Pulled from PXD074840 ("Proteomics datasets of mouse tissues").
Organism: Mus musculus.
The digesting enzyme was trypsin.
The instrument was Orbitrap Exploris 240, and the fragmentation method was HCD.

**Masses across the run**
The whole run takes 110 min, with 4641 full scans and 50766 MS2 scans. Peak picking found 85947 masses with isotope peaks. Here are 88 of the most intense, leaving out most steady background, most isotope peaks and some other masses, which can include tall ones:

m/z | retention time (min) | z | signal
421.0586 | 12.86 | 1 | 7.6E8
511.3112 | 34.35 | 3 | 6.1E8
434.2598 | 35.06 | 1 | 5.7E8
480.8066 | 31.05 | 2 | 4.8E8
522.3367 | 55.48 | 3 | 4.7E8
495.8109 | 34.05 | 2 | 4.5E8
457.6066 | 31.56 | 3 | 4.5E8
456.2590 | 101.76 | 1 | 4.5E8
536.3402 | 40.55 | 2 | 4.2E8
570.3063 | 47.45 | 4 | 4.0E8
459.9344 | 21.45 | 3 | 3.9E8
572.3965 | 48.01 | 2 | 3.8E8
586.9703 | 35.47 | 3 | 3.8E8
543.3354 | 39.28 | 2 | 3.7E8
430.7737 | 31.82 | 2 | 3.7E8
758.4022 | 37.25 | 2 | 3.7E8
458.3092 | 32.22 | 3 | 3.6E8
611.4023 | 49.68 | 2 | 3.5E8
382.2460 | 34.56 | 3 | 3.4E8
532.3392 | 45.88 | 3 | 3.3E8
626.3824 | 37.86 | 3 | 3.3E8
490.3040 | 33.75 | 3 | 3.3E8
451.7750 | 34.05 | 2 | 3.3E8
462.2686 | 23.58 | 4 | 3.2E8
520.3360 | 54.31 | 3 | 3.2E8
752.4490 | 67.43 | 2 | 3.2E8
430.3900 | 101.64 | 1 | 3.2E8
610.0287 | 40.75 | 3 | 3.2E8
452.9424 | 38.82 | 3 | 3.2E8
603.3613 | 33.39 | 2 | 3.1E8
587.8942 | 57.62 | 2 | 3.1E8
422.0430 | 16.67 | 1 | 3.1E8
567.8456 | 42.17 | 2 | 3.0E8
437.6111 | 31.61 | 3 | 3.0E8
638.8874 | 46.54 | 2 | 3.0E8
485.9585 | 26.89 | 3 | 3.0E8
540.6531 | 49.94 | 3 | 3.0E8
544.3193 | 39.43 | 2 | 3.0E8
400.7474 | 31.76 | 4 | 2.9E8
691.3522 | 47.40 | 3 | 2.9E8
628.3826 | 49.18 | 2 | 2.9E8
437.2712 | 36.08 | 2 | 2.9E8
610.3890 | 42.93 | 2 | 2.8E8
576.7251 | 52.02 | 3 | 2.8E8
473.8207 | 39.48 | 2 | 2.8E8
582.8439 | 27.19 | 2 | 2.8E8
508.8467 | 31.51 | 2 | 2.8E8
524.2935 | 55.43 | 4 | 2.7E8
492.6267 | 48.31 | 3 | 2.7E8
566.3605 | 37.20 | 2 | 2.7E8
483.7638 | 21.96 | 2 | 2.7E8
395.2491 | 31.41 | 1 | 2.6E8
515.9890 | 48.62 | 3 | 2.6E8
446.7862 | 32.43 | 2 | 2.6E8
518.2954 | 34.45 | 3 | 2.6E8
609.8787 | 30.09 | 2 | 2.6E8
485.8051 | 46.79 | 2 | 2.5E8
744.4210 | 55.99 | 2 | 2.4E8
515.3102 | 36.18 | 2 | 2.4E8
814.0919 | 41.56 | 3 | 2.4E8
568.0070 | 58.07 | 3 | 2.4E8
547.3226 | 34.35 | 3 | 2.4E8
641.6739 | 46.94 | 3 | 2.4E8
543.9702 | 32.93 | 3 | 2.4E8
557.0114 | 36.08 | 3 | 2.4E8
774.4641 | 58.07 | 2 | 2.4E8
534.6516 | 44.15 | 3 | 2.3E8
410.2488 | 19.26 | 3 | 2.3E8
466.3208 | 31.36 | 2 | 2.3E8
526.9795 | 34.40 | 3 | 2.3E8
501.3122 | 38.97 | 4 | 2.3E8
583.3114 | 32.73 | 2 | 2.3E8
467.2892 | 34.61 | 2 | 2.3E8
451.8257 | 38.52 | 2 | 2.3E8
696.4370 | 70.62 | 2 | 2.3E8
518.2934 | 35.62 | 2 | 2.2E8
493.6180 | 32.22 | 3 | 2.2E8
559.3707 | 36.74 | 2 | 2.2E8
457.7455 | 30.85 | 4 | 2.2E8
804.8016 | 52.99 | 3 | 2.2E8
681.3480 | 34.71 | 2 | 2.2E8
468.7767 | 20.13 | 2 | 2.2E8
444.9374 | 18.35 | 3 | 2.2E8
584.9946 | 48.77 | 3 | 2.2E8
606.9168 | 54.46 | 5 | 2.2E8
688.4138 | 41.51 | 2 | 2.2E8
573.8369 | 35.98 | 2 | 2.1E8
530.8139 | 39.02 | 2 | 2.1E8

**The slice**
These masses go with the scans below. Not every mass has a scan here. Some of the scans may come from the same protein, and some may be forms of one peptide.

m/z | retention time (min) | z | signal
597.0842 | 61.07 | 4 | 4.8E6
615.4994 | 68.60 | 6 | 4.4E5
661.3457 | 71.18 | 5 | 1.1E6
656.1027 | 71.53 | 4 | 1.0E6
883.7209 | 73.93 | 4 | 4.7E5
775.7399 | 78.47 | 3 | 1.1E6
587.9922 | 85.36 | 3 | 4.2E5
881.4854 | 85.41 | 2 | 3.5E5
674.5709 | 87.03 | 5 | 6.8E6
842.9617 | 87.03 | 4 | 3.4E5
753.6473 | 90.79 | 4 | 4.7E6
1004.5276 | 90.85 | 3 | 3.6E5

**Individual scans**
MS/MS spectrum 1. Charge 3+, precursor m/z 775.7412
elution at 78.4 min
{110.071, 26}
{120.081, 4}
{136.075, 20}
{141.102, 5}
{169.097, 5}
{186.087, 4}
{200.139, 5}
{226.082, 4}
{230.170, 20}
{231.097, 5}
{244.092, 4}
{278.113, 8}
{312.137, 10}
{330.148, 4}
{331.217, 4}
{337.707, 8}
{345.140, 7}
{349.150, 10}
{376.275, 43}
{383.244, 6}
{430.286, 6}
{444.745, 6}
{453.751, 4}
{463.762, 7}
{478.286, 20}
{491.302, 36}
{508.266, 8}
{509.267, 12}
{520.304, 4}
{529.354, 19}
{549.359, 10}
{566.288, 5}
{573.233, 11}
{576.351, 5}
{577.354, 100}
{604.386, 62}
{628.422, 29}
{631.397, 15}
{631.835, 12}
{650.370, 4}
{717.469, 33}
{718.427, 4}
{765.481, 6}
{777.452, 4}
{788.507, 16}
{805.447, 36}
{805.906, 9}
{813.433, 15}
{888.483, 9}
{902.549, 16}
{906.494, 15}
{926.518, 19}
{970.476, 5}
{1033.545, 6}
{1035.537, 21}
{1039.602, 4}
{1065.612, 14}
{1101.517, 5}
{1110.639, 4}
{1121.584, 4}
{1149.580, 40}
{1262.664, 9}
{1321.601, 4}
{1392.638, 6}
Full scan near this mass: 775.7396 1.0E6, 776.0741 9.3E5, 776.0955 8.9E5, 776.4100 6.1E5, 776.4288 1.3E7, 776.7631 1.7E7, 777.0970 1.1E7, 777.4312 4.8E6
Sequence: (+229.16)-SIVVHPAAGYMFLSDWFR
Estimated confidence: very likely
Peak labels:
110.071  Imm-H
120.081  Imm-F
136.075  Imm-Y
230.170  cleaved tag
383.244  b5++
430.286  b2+
508.266  y3+
529.354  b3+
628.422  b4+
765.481  b5+
970.476  y7+
1101.517  y8+
1321.601  y10+
1392.638  y11+

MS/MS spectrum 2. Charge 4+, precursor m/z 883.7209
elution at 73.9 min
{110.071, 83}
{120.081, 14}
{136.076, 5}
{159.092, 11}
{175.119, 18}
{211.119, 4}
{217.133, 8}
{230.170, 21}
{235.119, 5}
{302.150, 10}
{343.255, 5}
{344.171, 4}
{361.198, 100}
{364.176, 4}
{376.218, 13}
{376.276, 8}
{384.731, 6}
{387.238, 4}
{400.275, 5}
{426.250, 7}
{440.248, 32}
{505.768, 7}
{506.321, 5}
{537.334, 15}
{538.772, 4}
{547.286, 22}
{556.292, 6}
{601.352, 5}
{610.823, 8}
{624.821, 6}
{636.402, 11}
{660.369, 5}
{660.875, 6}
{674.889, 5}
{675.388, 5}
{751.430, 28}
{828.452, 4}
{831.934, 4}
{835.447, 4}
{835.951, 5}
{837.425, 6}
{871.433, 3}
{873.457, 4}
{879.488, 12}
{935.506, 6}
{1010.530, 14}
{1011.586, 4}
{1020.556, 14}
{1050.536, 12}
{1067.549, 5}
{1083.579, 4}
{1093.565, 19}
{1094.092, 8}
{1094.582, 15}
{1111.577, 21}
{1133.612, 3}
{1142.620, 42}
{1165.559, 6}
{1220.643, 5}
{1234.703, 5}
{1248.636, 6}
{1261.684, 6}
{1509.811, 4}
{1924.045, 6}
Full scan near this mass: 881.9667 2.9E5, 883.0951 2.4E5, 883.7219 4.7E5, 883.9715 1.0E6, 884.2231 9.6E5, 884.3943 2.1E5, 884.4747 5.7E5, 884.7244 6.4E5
Sequence: (+229.16)-LGHVDQMTHPFGLTVFK(+229.16)DNVFLTDWR
Estimated confidence: near certain
Peak labels:
110.071  Imm-H
120.081  Imm-F
159.092  Imm-W
175.119  y1+
230.170  cleaved tag
235.119  internal-HP
302.150  internal-PFG
343.255  b1+
344.171  y2-NH3+
361.198  y2+
376.218  b5++
400.275  b2+
440.248  b6++
505.768  b7++
537.334  b3+
547.286  b8-H2O++
556.292  b8++
624.821  b9++
636.402  b4+
751.430  b5+
831.934  b13++
835.447  y11++
835.951  y11++ isotope
837.425  y6+
873.457  b14-H2O++
879.488  b6+
935.506  y13++
1010.530  b7+
1020.556  y15++
1050.536  y8+
1083.579  a8+
1093.565  b8-H2O+
1094.092  y16++
1111.577  b8+
1133.612  y17-H2O++
1142.620  y17++
1165.559  y9+
1220.643  a9+
1248.636  b9+
1261.684  y19++

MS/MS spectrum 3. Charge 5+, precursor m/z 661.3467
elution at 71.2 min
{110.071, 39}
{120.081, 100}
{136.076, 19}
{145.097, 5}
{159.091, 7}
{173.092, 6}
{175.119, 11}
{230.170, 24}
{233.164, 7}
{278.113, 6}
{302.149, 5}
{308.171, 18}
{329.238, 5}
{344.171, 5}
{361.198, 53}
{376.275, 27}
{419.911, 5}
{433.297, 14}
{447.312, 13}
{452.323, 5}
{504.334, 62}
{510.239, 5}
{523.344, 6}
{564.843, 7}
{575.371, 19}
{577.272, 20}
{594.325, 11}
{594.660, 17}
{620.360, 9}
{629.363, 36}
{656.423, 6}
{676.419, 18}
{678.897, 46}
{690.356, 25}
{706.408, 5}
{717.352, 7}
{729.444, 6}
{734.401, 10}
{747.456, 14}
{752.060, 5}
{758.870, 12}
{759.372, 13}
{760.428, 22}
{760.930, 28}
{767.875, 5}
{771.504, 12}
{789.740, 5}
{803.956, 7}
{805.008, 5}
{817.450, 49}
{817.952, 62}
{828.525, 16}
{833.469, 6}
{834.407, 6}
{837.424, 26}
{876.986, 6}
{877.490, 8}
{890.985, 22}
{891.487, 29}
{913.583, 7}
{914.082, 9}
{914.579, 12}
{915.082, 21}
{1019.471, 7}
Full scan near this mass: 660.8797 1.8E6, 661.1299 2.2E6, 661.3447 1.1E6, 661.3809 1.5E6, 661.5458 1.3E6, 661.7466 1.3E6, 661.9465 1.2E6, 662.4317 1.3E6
Against scan 2, the neutral mass is about 229.16 Da lighter. Recurring here: that scan's y1+, y2+ and y6+. Moved by the same mass, divided by the ion's charge: scan 2's b3+ to 308.171, b9+ to 1019.471, b9++ to 510.239, b13++ to 717.352.
Sequence: LGHVDQMTHPFGLTVFK(+229.16)DNVFLTDWR
Estimated confidence: very likely
Peak labels:
110.071  Imm-H
120.081  Imm-F
159.091  Imm-W
175.119  y1+
230.170  cleaved tag
302.149  internal-PFG
308.171  b3+
344.171  y2-NH3+
361.198  y2+
510.239  b9++
577.272  y4+
620.360  internal-FK(+229.16)D
690.356  y5+
717.352  b13++
734.401  internal-FK(+229.16)DN
758.870  b14-H2O++
759.372  b14-H2O++ isotope
767.875  b14++
789.740  b19+++
837.424  y6+
1019.471  b9+

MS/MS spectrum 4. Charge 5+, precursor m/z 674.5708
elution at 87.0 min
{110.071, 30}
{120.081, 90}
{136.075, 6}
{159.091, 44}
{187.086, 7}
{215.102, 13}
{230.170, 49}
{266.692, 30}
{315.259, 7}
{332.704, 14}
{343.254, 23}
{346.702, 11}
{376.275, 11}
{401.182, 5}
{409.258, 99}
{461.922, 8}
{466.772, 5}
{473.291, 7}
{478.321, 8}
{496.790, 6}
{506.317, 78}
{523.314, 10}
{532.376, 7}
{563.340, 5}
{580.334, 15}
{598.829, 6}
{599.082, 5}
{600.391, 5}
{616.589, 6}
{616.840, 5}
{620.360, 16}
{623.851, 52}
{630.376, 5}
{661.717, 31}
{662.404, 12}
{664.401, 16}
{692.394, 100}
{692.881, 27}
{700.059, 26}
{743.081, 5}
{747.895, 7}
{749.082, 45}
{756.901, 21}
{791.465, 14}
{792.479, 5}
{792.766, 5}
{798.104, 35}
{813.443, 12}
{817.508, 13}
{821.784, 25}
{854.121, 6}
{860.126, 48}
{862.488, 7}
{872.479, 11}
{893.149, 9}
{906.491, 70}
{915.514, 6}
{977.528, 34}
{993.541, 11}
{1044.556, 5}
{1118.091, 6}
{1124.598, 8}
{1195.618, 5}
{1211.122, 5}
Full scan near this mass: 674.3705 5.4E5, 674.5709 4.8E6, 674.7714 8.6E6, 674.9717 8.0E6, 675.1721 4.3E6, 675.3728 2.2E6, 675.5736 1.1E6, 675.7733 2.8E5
Sequence: (+229.16)-LYWVDAFFDK(+229.16)IEHSNLDGLDRK(+229.16)
Estimated confidence: near certain
Peak labels:
110.071  Imm-H
120.081  Imm-F
136.075  Imm-Y
159.091  Imm-W
215.102  internal-VD
230.170  cleaved tag
266.692  y2++
315.259  a1+
343.254  b1+
376.275  y1+
401.182  internal-WVD
409.258  y5++
461.922  y10+++
466.772  y6++
473.291  internal-DK(+229.16)
478.321  a2+
506.317  b2+
523.314  y7++
532.376  y2+
580.334  y8++
600.391  internal-K(+229.16)IE
620.360  internal-FDK(+229.16)
623.851  y9++
630.376  y3-NH3+
661.717  y13+++
664.401  a3+
692.394  b3+
700.059  y14+++
747.895  y11-H2O++
749.082  y15+++
756.901  y11++
791.465  b4+
798.104  y16+++
813.443  y12++
817.508  y5+
821.784  y17+++
860.126  y18+++
872.479  b10++
893.149  y19+++
906.491  b5+
915.514  y6-NH3+
977.528  b6+
993.541  b12++
1124.598  b7+

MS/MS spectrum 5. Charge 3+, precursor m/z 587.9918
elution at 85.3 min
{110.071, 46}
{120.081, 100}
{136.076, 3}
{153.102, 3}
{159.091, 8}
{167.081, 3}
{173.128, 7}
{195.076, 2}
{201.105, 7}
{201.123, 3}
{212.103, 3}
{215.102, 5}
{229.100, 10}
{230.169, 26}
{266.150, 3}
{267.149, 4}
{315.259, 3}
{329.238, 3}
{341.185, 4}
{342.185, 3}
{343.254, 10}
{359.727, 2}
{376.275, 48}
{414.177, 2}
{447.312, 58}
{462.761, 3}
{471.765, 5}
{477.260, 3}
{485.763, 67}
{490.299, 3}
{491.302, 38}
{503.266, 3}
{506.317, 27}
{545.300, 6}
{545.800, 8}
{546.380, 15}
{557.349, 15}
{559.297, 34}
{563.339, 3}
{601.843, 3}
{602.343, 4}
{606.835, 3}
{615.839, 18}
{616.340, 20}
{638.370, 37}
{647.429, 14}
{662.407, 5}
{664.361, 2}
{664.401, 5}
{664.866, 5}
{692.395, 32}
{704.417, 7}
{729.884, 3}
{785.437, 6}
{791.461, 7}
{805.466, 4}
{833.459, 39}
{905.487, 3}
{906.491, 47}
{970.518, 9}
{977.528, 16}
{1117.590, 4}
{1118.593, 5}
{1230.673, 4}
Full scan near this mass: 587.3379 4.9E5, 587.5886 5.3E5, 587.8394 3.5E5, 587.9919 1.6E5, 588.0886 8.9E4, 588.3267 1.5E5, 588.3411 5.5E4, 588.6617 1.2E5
Relative to scan 4, this peptide measures about 1606.86 Da lighter. The peaks in common include scan 4's b1+, b2+, b3+, b4+, b5+, b6+ and y1+.
Sequence: (+229.16)-LYWVDAFFDK(+229.16)
Estimated confidence: near certain
Peak labels:
120.081  Imm-F
136.076  Imm-Y
159.091  Imm-W
215.102  internal-VD
230.169  cleaved tag
315.259  a1+
343.254  b1+
376.275  y1+
491.302  y2+
506.317  b2+
638.370  y3+
664.401  a3+
692.395  b3+
785.437  y4+
791.461  b4+
906.491  b5+
977.528  b6+
Probably mixed in: (+229.16)-VLDFEHFLPMLQTVAK(+229.16) [z=4] - y2+ 447.312, y3+ 546.380, b3+ 557.349, y4+ 647.429, b4+ 704.417, b5+ 833.459, b6+ 970.518, b7+ 1117.590, b8+ 1230.673

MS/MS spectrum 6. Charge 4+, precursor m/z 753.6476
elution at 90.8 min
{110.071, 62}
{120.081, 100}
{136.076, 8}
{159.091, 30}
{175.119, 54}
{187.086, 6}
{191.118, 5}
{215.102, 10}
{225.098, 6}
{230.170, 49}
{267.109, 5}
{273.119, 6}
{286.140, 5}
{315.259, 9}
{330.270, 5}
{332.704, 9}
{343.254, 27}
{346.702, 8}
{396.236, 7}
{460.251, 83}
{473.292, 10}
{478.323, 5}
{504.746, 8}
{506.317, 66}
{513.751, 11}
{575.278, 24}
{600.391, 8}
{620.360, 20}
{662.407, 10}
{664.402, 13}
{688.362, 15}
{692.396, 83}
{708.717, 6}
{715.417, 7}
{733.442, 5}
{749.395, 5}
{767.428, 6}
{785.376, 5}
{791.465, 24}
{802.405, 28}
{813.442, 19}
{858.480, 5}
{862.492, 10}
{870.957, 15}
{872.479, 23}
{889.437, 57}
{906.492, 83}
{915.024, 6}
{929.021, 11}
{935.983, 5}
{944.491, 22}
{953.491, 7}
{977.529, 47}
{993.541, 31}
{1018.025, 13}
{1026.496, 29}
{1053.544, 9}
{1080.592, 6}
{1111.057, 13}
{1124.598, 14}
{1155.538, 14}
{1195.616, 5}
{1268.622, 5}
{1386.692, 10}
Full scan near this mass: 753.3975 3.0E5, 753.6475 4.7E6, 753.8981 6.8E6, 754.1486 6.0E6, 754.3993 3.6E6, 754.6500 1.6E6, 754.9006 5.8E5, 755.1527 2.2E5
Relative to scan 4, the neutral mass is about 357.26 Da lighter. Shared peaks include that scan's b2+, b3+, b4+, b5+, b6+, b7+, b10++ and b12++. Moved by the same mass: that scan's y2+ to 175.119 (y1+ here), y5+ to 460.251 (y4+ here).
Sequence: (+229.16)-LYWVDAFFDK(+229.16)IEHSNLDGLDR
Estimated confidence: near certain
Peak labels:
110.071  Imm-H
120.081  Imm-F
136.076  Imm-Y
159.091  Imm-W
175.119  y1+
215.102  internal-VD
225.098  internal-HS
230.170  cleaved tag
267.109  internal-EH
273.119  y2-NH3+
286.140  internal-VDA
315.259  a1+
343.254  b1+
460.251  y4+
473.292  internal-DK(+229.16)
478.323  a2+
504.746  y9-H2O++
506.317  b2+
513.751  y9++
575.278  y5+
600.391  internal-K(+229.16)IE
620.360  internal-FDK(+229.16)
664.402  a3+
688.362  y6+
692.396  b3+
715.417  internal-DK(+229.16)IE
733.442  internal-FDK(+229.16)I
749.395  p-NH3++++
767.428  internal-FFDK(+229.16)
785.376  y7-NH3+
791.465  b4+
802.405  y7+
813.442  y12++
870.957  y13++
872.479  b10++
889.437  y8+
906.492  b5+
929.021  b11++
935.983  y14-NH3++
944.491  y14++
977.529  b6+
993.541  b12++
1018.025  y15++
1026.496  y9+
1053.544  y16++
1111.057  y17++
1124.598  b7+
1155.538  y10+
1268.622  y11+
1386.692  b9+

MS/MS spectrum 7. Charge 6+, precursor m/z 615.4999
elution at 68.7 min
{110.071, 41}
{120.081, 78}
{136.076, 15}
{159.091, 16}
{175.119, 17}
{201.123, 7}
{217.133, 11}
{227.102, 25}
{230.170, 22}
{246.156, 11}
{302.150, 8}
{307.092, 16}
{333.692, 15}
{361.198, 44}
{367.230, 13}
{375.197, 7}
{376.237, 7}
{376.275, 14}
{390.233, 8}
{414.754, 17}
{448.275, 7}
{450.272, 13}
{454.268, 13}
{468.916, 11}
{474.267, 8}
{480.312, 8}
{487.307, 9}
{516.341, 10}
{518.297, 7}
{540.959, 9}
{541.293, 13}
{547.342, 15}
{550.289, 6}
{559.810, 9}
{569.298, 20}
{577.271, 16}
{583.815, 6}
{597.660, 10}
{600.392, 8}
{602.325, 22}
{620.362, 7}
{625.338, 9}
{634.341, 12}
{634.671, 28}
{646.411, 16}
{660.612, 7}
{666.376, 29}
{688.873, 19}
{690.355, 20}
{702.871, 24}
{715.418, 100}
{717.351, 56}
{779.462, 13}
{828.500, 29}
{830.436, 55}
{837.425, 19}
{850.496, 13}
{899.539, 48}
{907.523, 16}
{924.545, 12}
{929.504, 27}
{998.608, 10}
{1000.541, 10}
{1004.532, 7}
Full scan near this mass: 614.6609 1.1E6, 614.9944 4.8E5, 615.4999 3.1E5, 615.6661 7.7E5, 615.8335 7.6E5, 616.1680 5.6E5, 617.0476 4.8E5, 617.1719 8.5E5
Against scan 2, the neutral mass is about 156.10 Da heavier. Recurring here: scan 2's y1+, y2+ and y6+. Moved by the same mass, divided by the ion's charge: scan 2's b5+ to 907.523 (b6+ here), b5++ to 454.268 (b6++ here), b6++ to 518.297 (b7++ here), b7++ to 583.815 (b8++ here), b8++ to 634.341 (b9++ here).
Sequence: (+229.16)-RLGHVDQMTHPFGLTVFK(+229.16)DNVFLTDWR
Estimated confidence: very likely
Peak labels:
110.071  Imm-H
120.081  Imm-F
159.091  Imm-W
175.119  y1+
230.170  cleaved tag
302.150  internal-PFG
361.198  y2+
454.268  b6++
468.916  b10+++
474.267  internal-NVFL
518.297  b7++
550.289  b12+++
569.298  b13+++
577.271  y4+
583.815  b8++
620.362  internal-FK(+229.16)D
625.338  b9-H2O++
634.341  b9++
690.355  y5+
702.871  b10++
837.425  y6+
907.523  b6+

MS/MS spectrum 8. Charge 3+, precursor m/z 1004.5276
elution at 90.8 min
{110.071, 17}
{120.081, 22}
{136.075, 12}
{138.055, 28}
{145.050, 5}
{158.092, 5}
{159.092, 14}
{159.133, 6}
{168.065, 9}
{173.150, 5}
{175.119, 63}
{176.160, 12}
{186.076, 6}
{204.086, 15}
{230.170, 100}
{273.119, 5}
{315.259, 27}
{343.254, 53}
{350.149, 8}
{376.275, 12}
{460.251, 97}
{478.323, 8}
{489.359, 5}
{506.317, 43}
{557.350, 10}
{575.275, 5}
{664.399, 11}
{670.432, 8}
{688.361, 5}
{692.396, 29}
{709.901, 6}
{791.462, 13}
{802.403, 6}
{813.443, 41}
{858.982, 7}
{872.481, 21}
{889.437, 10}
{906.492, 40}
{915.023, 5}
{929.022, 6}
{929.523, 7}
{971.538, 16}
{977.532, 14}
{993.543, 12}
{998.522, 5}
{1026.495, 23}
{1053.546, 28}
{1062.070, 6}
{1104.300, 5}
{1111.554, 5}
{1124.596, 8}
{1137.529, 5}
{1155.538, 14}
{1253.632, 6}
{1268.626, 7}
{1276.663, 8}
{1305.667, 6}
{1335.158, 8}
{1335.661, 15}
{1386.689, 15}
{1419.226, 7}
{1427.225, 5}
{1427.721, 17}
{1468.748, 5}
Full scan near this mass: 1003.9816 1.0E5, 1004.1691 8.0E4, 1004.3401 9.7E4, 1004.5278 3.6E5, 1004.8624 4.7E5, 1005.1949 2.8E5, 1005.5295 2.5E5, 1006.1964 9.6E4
Same neutral mass as scan 6, in a different charge state and at about the same time. Shared peaks include scan 6's y6+, y7+, y8+, y9+, y10+, y11+, y12++ and y16++.
Sequence: (+229.16)-LYWVDAFFDK(+229.16)IEHSNLDGLDR
Estimated confidence: near certain
Peak labels:
110.071  Imm-H
120.081  Imm-F
136.075  Imm-Y
158.092  y1-NH3+
159.092  Imm-W
175.119  y1+
230.170  cleaved tag
273.119  y2-NH3+
315.259  a1+
343.254  b1+
350.149  internal-YW
460.251  y4+
478.323  a2+
506.317  b2+
575.275  y5+
664.399  a3+
688.361  y6+
692.396  b3+
791.462  b4+
802.403  y7+
813.443  y12++
872.481  b10++
889.437  y8+
906.492  b5+
929.022  b11++
929.523  b11++ isotope
977.532  b6+
993.543  b12++
998.522  p-H2O+++
1026.495  y9+
1053.546  y16++
1062.070  b13++
1124.596  b7+
1137.529  y10-H2O+
1155.538  y10+
1253.632  y19++
1268.626  y11+
1276.663  b17++
1335.158  y20++
1335.661  y20++ isotope
1386.689  b9+
1419.226  b20++

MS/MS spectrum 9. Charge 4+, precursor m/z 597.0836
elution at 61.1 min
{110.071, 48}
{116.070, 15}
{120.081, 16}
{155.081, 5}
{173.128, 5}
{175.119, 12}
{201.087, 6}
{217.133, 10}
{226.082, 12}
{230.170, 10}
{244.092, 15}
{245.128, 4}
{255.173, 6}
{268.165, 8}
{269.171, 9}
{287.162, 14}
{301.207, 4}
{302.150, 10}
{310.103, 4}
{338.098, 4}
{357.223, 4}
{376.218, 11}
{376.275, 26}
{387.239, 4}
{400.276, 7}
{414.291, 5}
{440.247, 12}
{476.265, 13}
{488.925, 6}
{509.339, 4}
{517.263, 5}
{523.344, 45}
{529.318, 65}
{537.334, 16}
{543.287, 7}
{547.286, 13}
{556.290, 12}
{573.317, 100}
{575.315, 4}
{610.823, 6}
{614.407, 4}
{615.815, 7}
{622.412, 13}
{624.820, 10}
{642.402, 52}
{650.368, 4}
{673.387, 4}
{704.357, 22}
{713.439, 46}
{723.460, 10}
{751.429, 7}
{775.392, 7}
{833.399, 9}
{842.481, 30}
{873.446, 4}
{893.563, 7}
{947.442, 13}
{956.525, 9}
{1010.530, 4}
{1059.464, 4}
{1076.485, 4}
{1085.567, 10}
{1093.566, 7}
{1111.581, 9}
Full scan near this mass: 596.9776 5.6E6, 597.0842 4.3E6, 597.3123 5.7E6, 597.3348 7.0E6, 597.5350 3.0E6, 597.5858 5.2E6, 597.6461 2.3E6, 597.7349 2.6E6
Relative to scan 2, this peptide measures about 1146.55 Da lighter. Shared peaks include scan 2's b3+, b5+, b5++, b6++, b7+, b8+, b8++ and b9++.
Sequence: (+229.16)-LGHVDQMTHPFGLTVFK(+229.16)
Estimated confidence: near certain
Peak labels:
110.071  Imm-H
120.081  Imm-F
230.170  cleaved tag
269.171  b3++
302.150  internal-PFG
376.218  b5++
376.275  y1+
400.276  b2+
440.247  b6++
509.339  a3+
517.263  b12+++
523.344  y2+
537.334  b3+
547.286  b8-H2O++
556.290  b8++
615.815  b9-H2O++
622.412  y3+
624.820  b9++
723.460  y4+
751.429  b5+
775.392  b12++
873.446  b14-H2O++
893.563  y6+
1010.530  b7+
1093.566  b8-H2O+
1111.581  b8+

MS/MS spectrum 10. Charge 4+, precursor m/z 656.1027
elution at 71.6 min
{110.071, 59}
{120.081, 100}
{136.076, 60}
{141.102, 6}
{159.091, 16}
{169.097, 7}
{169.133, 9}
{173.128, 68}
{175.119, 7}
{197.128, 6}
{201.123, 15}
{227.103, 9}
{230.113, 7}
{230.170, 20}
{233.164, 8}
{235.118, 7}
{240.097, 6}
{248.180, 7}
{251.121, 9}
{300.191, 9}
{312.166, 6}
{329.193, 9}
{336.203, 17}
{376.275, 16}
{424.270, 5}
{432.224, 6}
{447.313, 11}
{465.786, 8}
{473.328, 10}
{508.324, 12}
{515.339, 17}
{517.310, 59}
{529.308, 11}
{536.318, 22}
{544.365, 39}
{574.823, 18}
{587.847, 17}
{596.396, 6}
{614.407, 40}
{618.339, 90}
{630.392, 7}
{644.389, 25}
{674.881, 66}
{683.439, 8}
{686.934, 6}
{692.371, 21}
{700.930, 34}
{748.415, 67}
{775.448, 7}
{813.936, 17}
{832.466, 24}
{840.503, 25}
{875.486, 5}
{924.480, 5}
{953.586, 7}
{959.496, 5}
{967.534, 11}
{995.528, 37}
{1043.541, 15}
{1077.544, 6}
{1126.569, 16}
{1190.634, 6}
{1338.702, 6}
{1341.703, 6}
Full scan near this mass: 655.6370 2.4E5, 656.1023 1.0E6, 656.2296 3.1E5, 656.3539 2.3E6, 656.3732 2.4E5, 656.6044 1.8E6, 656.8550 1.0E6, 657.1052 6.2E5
Sequence: SIVVHPAAGYMFLSDWFRPAK(+229.16)
Estimated confidence: near certain
Peak labels:
110.071  Imm-H
120.081  Imm-F
136.076  Imm-Y
141.102  internal-PA-CO
159.091  Imm-W
169.097  internal-PA
173.128  a2+
201.123  b2+
230.170  cleaved tag
235.118  internal-HP
300.191  b3+
336.203  internal-VVH
376.275  y1+
424.270  y5++
447.313  y2+
508.324  a5+
517.310  y6++
536.318  b5+
544.365  y3+
574.823  y7++
618.339  y8++
674.881  y9++
683.439  y4-NH3+
748.415  y10++
775.448  b8+
813.936  y11++
832.466  b9+
959.496  y14++
967.534  a10+
995.528  b10+
1043.541  y16++
1126.569  b11+

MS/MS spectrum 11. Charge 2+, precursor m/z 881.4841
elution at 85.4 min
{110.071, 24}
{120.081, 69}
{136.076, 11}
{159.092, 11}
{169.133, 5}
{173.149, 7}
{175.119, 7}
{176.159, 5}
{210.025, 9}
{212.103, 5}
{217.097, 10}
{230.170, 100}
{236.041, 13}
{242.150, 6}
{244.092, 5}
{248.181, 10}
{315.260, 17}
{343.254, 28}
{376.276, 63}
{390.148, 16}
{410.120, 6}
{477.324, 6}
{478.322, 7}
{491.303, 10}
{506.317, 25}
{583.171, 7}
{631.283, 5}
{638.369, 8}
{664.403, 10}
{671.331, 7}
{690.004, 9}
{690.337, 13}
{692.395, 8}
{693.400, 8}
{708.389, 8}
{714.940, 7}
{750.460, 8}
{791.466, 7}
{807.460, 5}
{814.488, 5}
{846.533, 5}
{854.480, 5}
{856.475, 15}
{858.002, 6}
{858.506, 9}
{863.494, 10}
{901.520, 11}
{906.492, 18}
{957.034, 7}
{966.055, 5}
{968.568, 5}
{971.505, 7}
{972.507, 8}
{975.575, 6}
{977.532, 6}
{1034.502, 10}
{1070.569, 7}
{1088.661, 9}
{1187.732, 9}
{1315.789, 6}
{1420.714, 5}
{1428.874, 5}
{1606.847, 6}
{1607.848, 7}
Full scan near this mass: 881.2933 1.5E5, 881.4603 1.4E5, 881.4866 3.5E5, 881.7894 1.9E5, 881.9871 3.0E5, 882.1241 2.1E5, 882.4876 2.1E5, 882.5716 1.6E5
The same neutral mass as scan 5, at another charge and at about the same time. Recurring here: that scan's b2+, b3+, b4+, b5+, b6+, y1+, y2+ and y3+.
Sequence: (+229.16)-LYWVDAFFDK(+229.16)
Estimated confidence: near certain
Peak labels:
120.081  Imm-F
136.076  Imm-Y
159.092  Imm-W
230.170  cleaved tag
315.260  a1+
343.254  b1+
376.276  y1+
478.322  a2+
491.303  y2+
506.317  b2+
638.369  y3+
664.403  a3+
692.395  b3+
791.466  b4+
856.475  y5+
906.492  b5+
971.505  y6+
972.507  y6+ isotope
977.532  b6+
1070.569  y7+

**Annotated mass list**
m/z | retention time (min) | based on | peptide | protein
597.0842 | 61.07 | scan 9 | (+229.16)-LGHVDQMTHPFGLTVFK(+229.16) | Lrp2
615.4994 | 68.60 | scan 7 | (+229.16)-RLGHVDQMTHPFGLTVFK(+229.16)DNVFLTDWR | Lrp2
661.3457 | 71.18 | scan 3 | LGHVDQMTHPFGLTVFK(+229.16)DNVFLTDWR | Lrp2
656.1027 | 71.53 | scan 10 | SIVVHPAAGYMFLSDWFRPAK(+229.16) | Lrp2
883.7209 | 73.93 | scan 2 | (+229.16)-LGHVDQMTHPFGLTVFK(+229.16)DNVFLTDWR | Lrp2
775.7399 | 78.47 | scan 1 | (+229.16)-SIVVHPAAGYMFLSDWFR | Lrp2
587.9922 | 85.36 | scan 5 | (+229.16)-LYWVDAFFDK(+229.16) | Lrp2
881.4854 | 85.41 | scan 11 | (+229.16)-LYWVDAFFDK(+229.16) | Lrp2
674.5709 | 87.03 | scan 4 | (+229.16)-LYWVDAFFDK(+229.16)IEHSNLDGLDRK(+229.16) | Lrp2
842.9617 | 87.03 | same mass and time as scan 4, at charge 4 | (+229.16)-LYWVDAFFDK(+229.16)IEHSNLDGLDRK(+229.16) | Lrp2
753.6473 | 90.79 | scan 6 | (+229.16)-LYWVDAFFDK(+229.16)IEHSNLDGLDR | Lrp2
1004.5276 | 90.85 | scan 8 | (+229.16)-LYWVDAFFDK(+229.16)IEHSNLDGLDR | Lrp2

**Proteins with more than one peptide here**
- Scans 1, 2, 3, 4, 5, 6, 7, 8, 9, 10 and 11: 8 peptides of Low-density lipoprotein receptor-related protein 2 (Lrp2, A2ARV4). These scans cover residues 829-849 and 883-931 of its 4660 residues.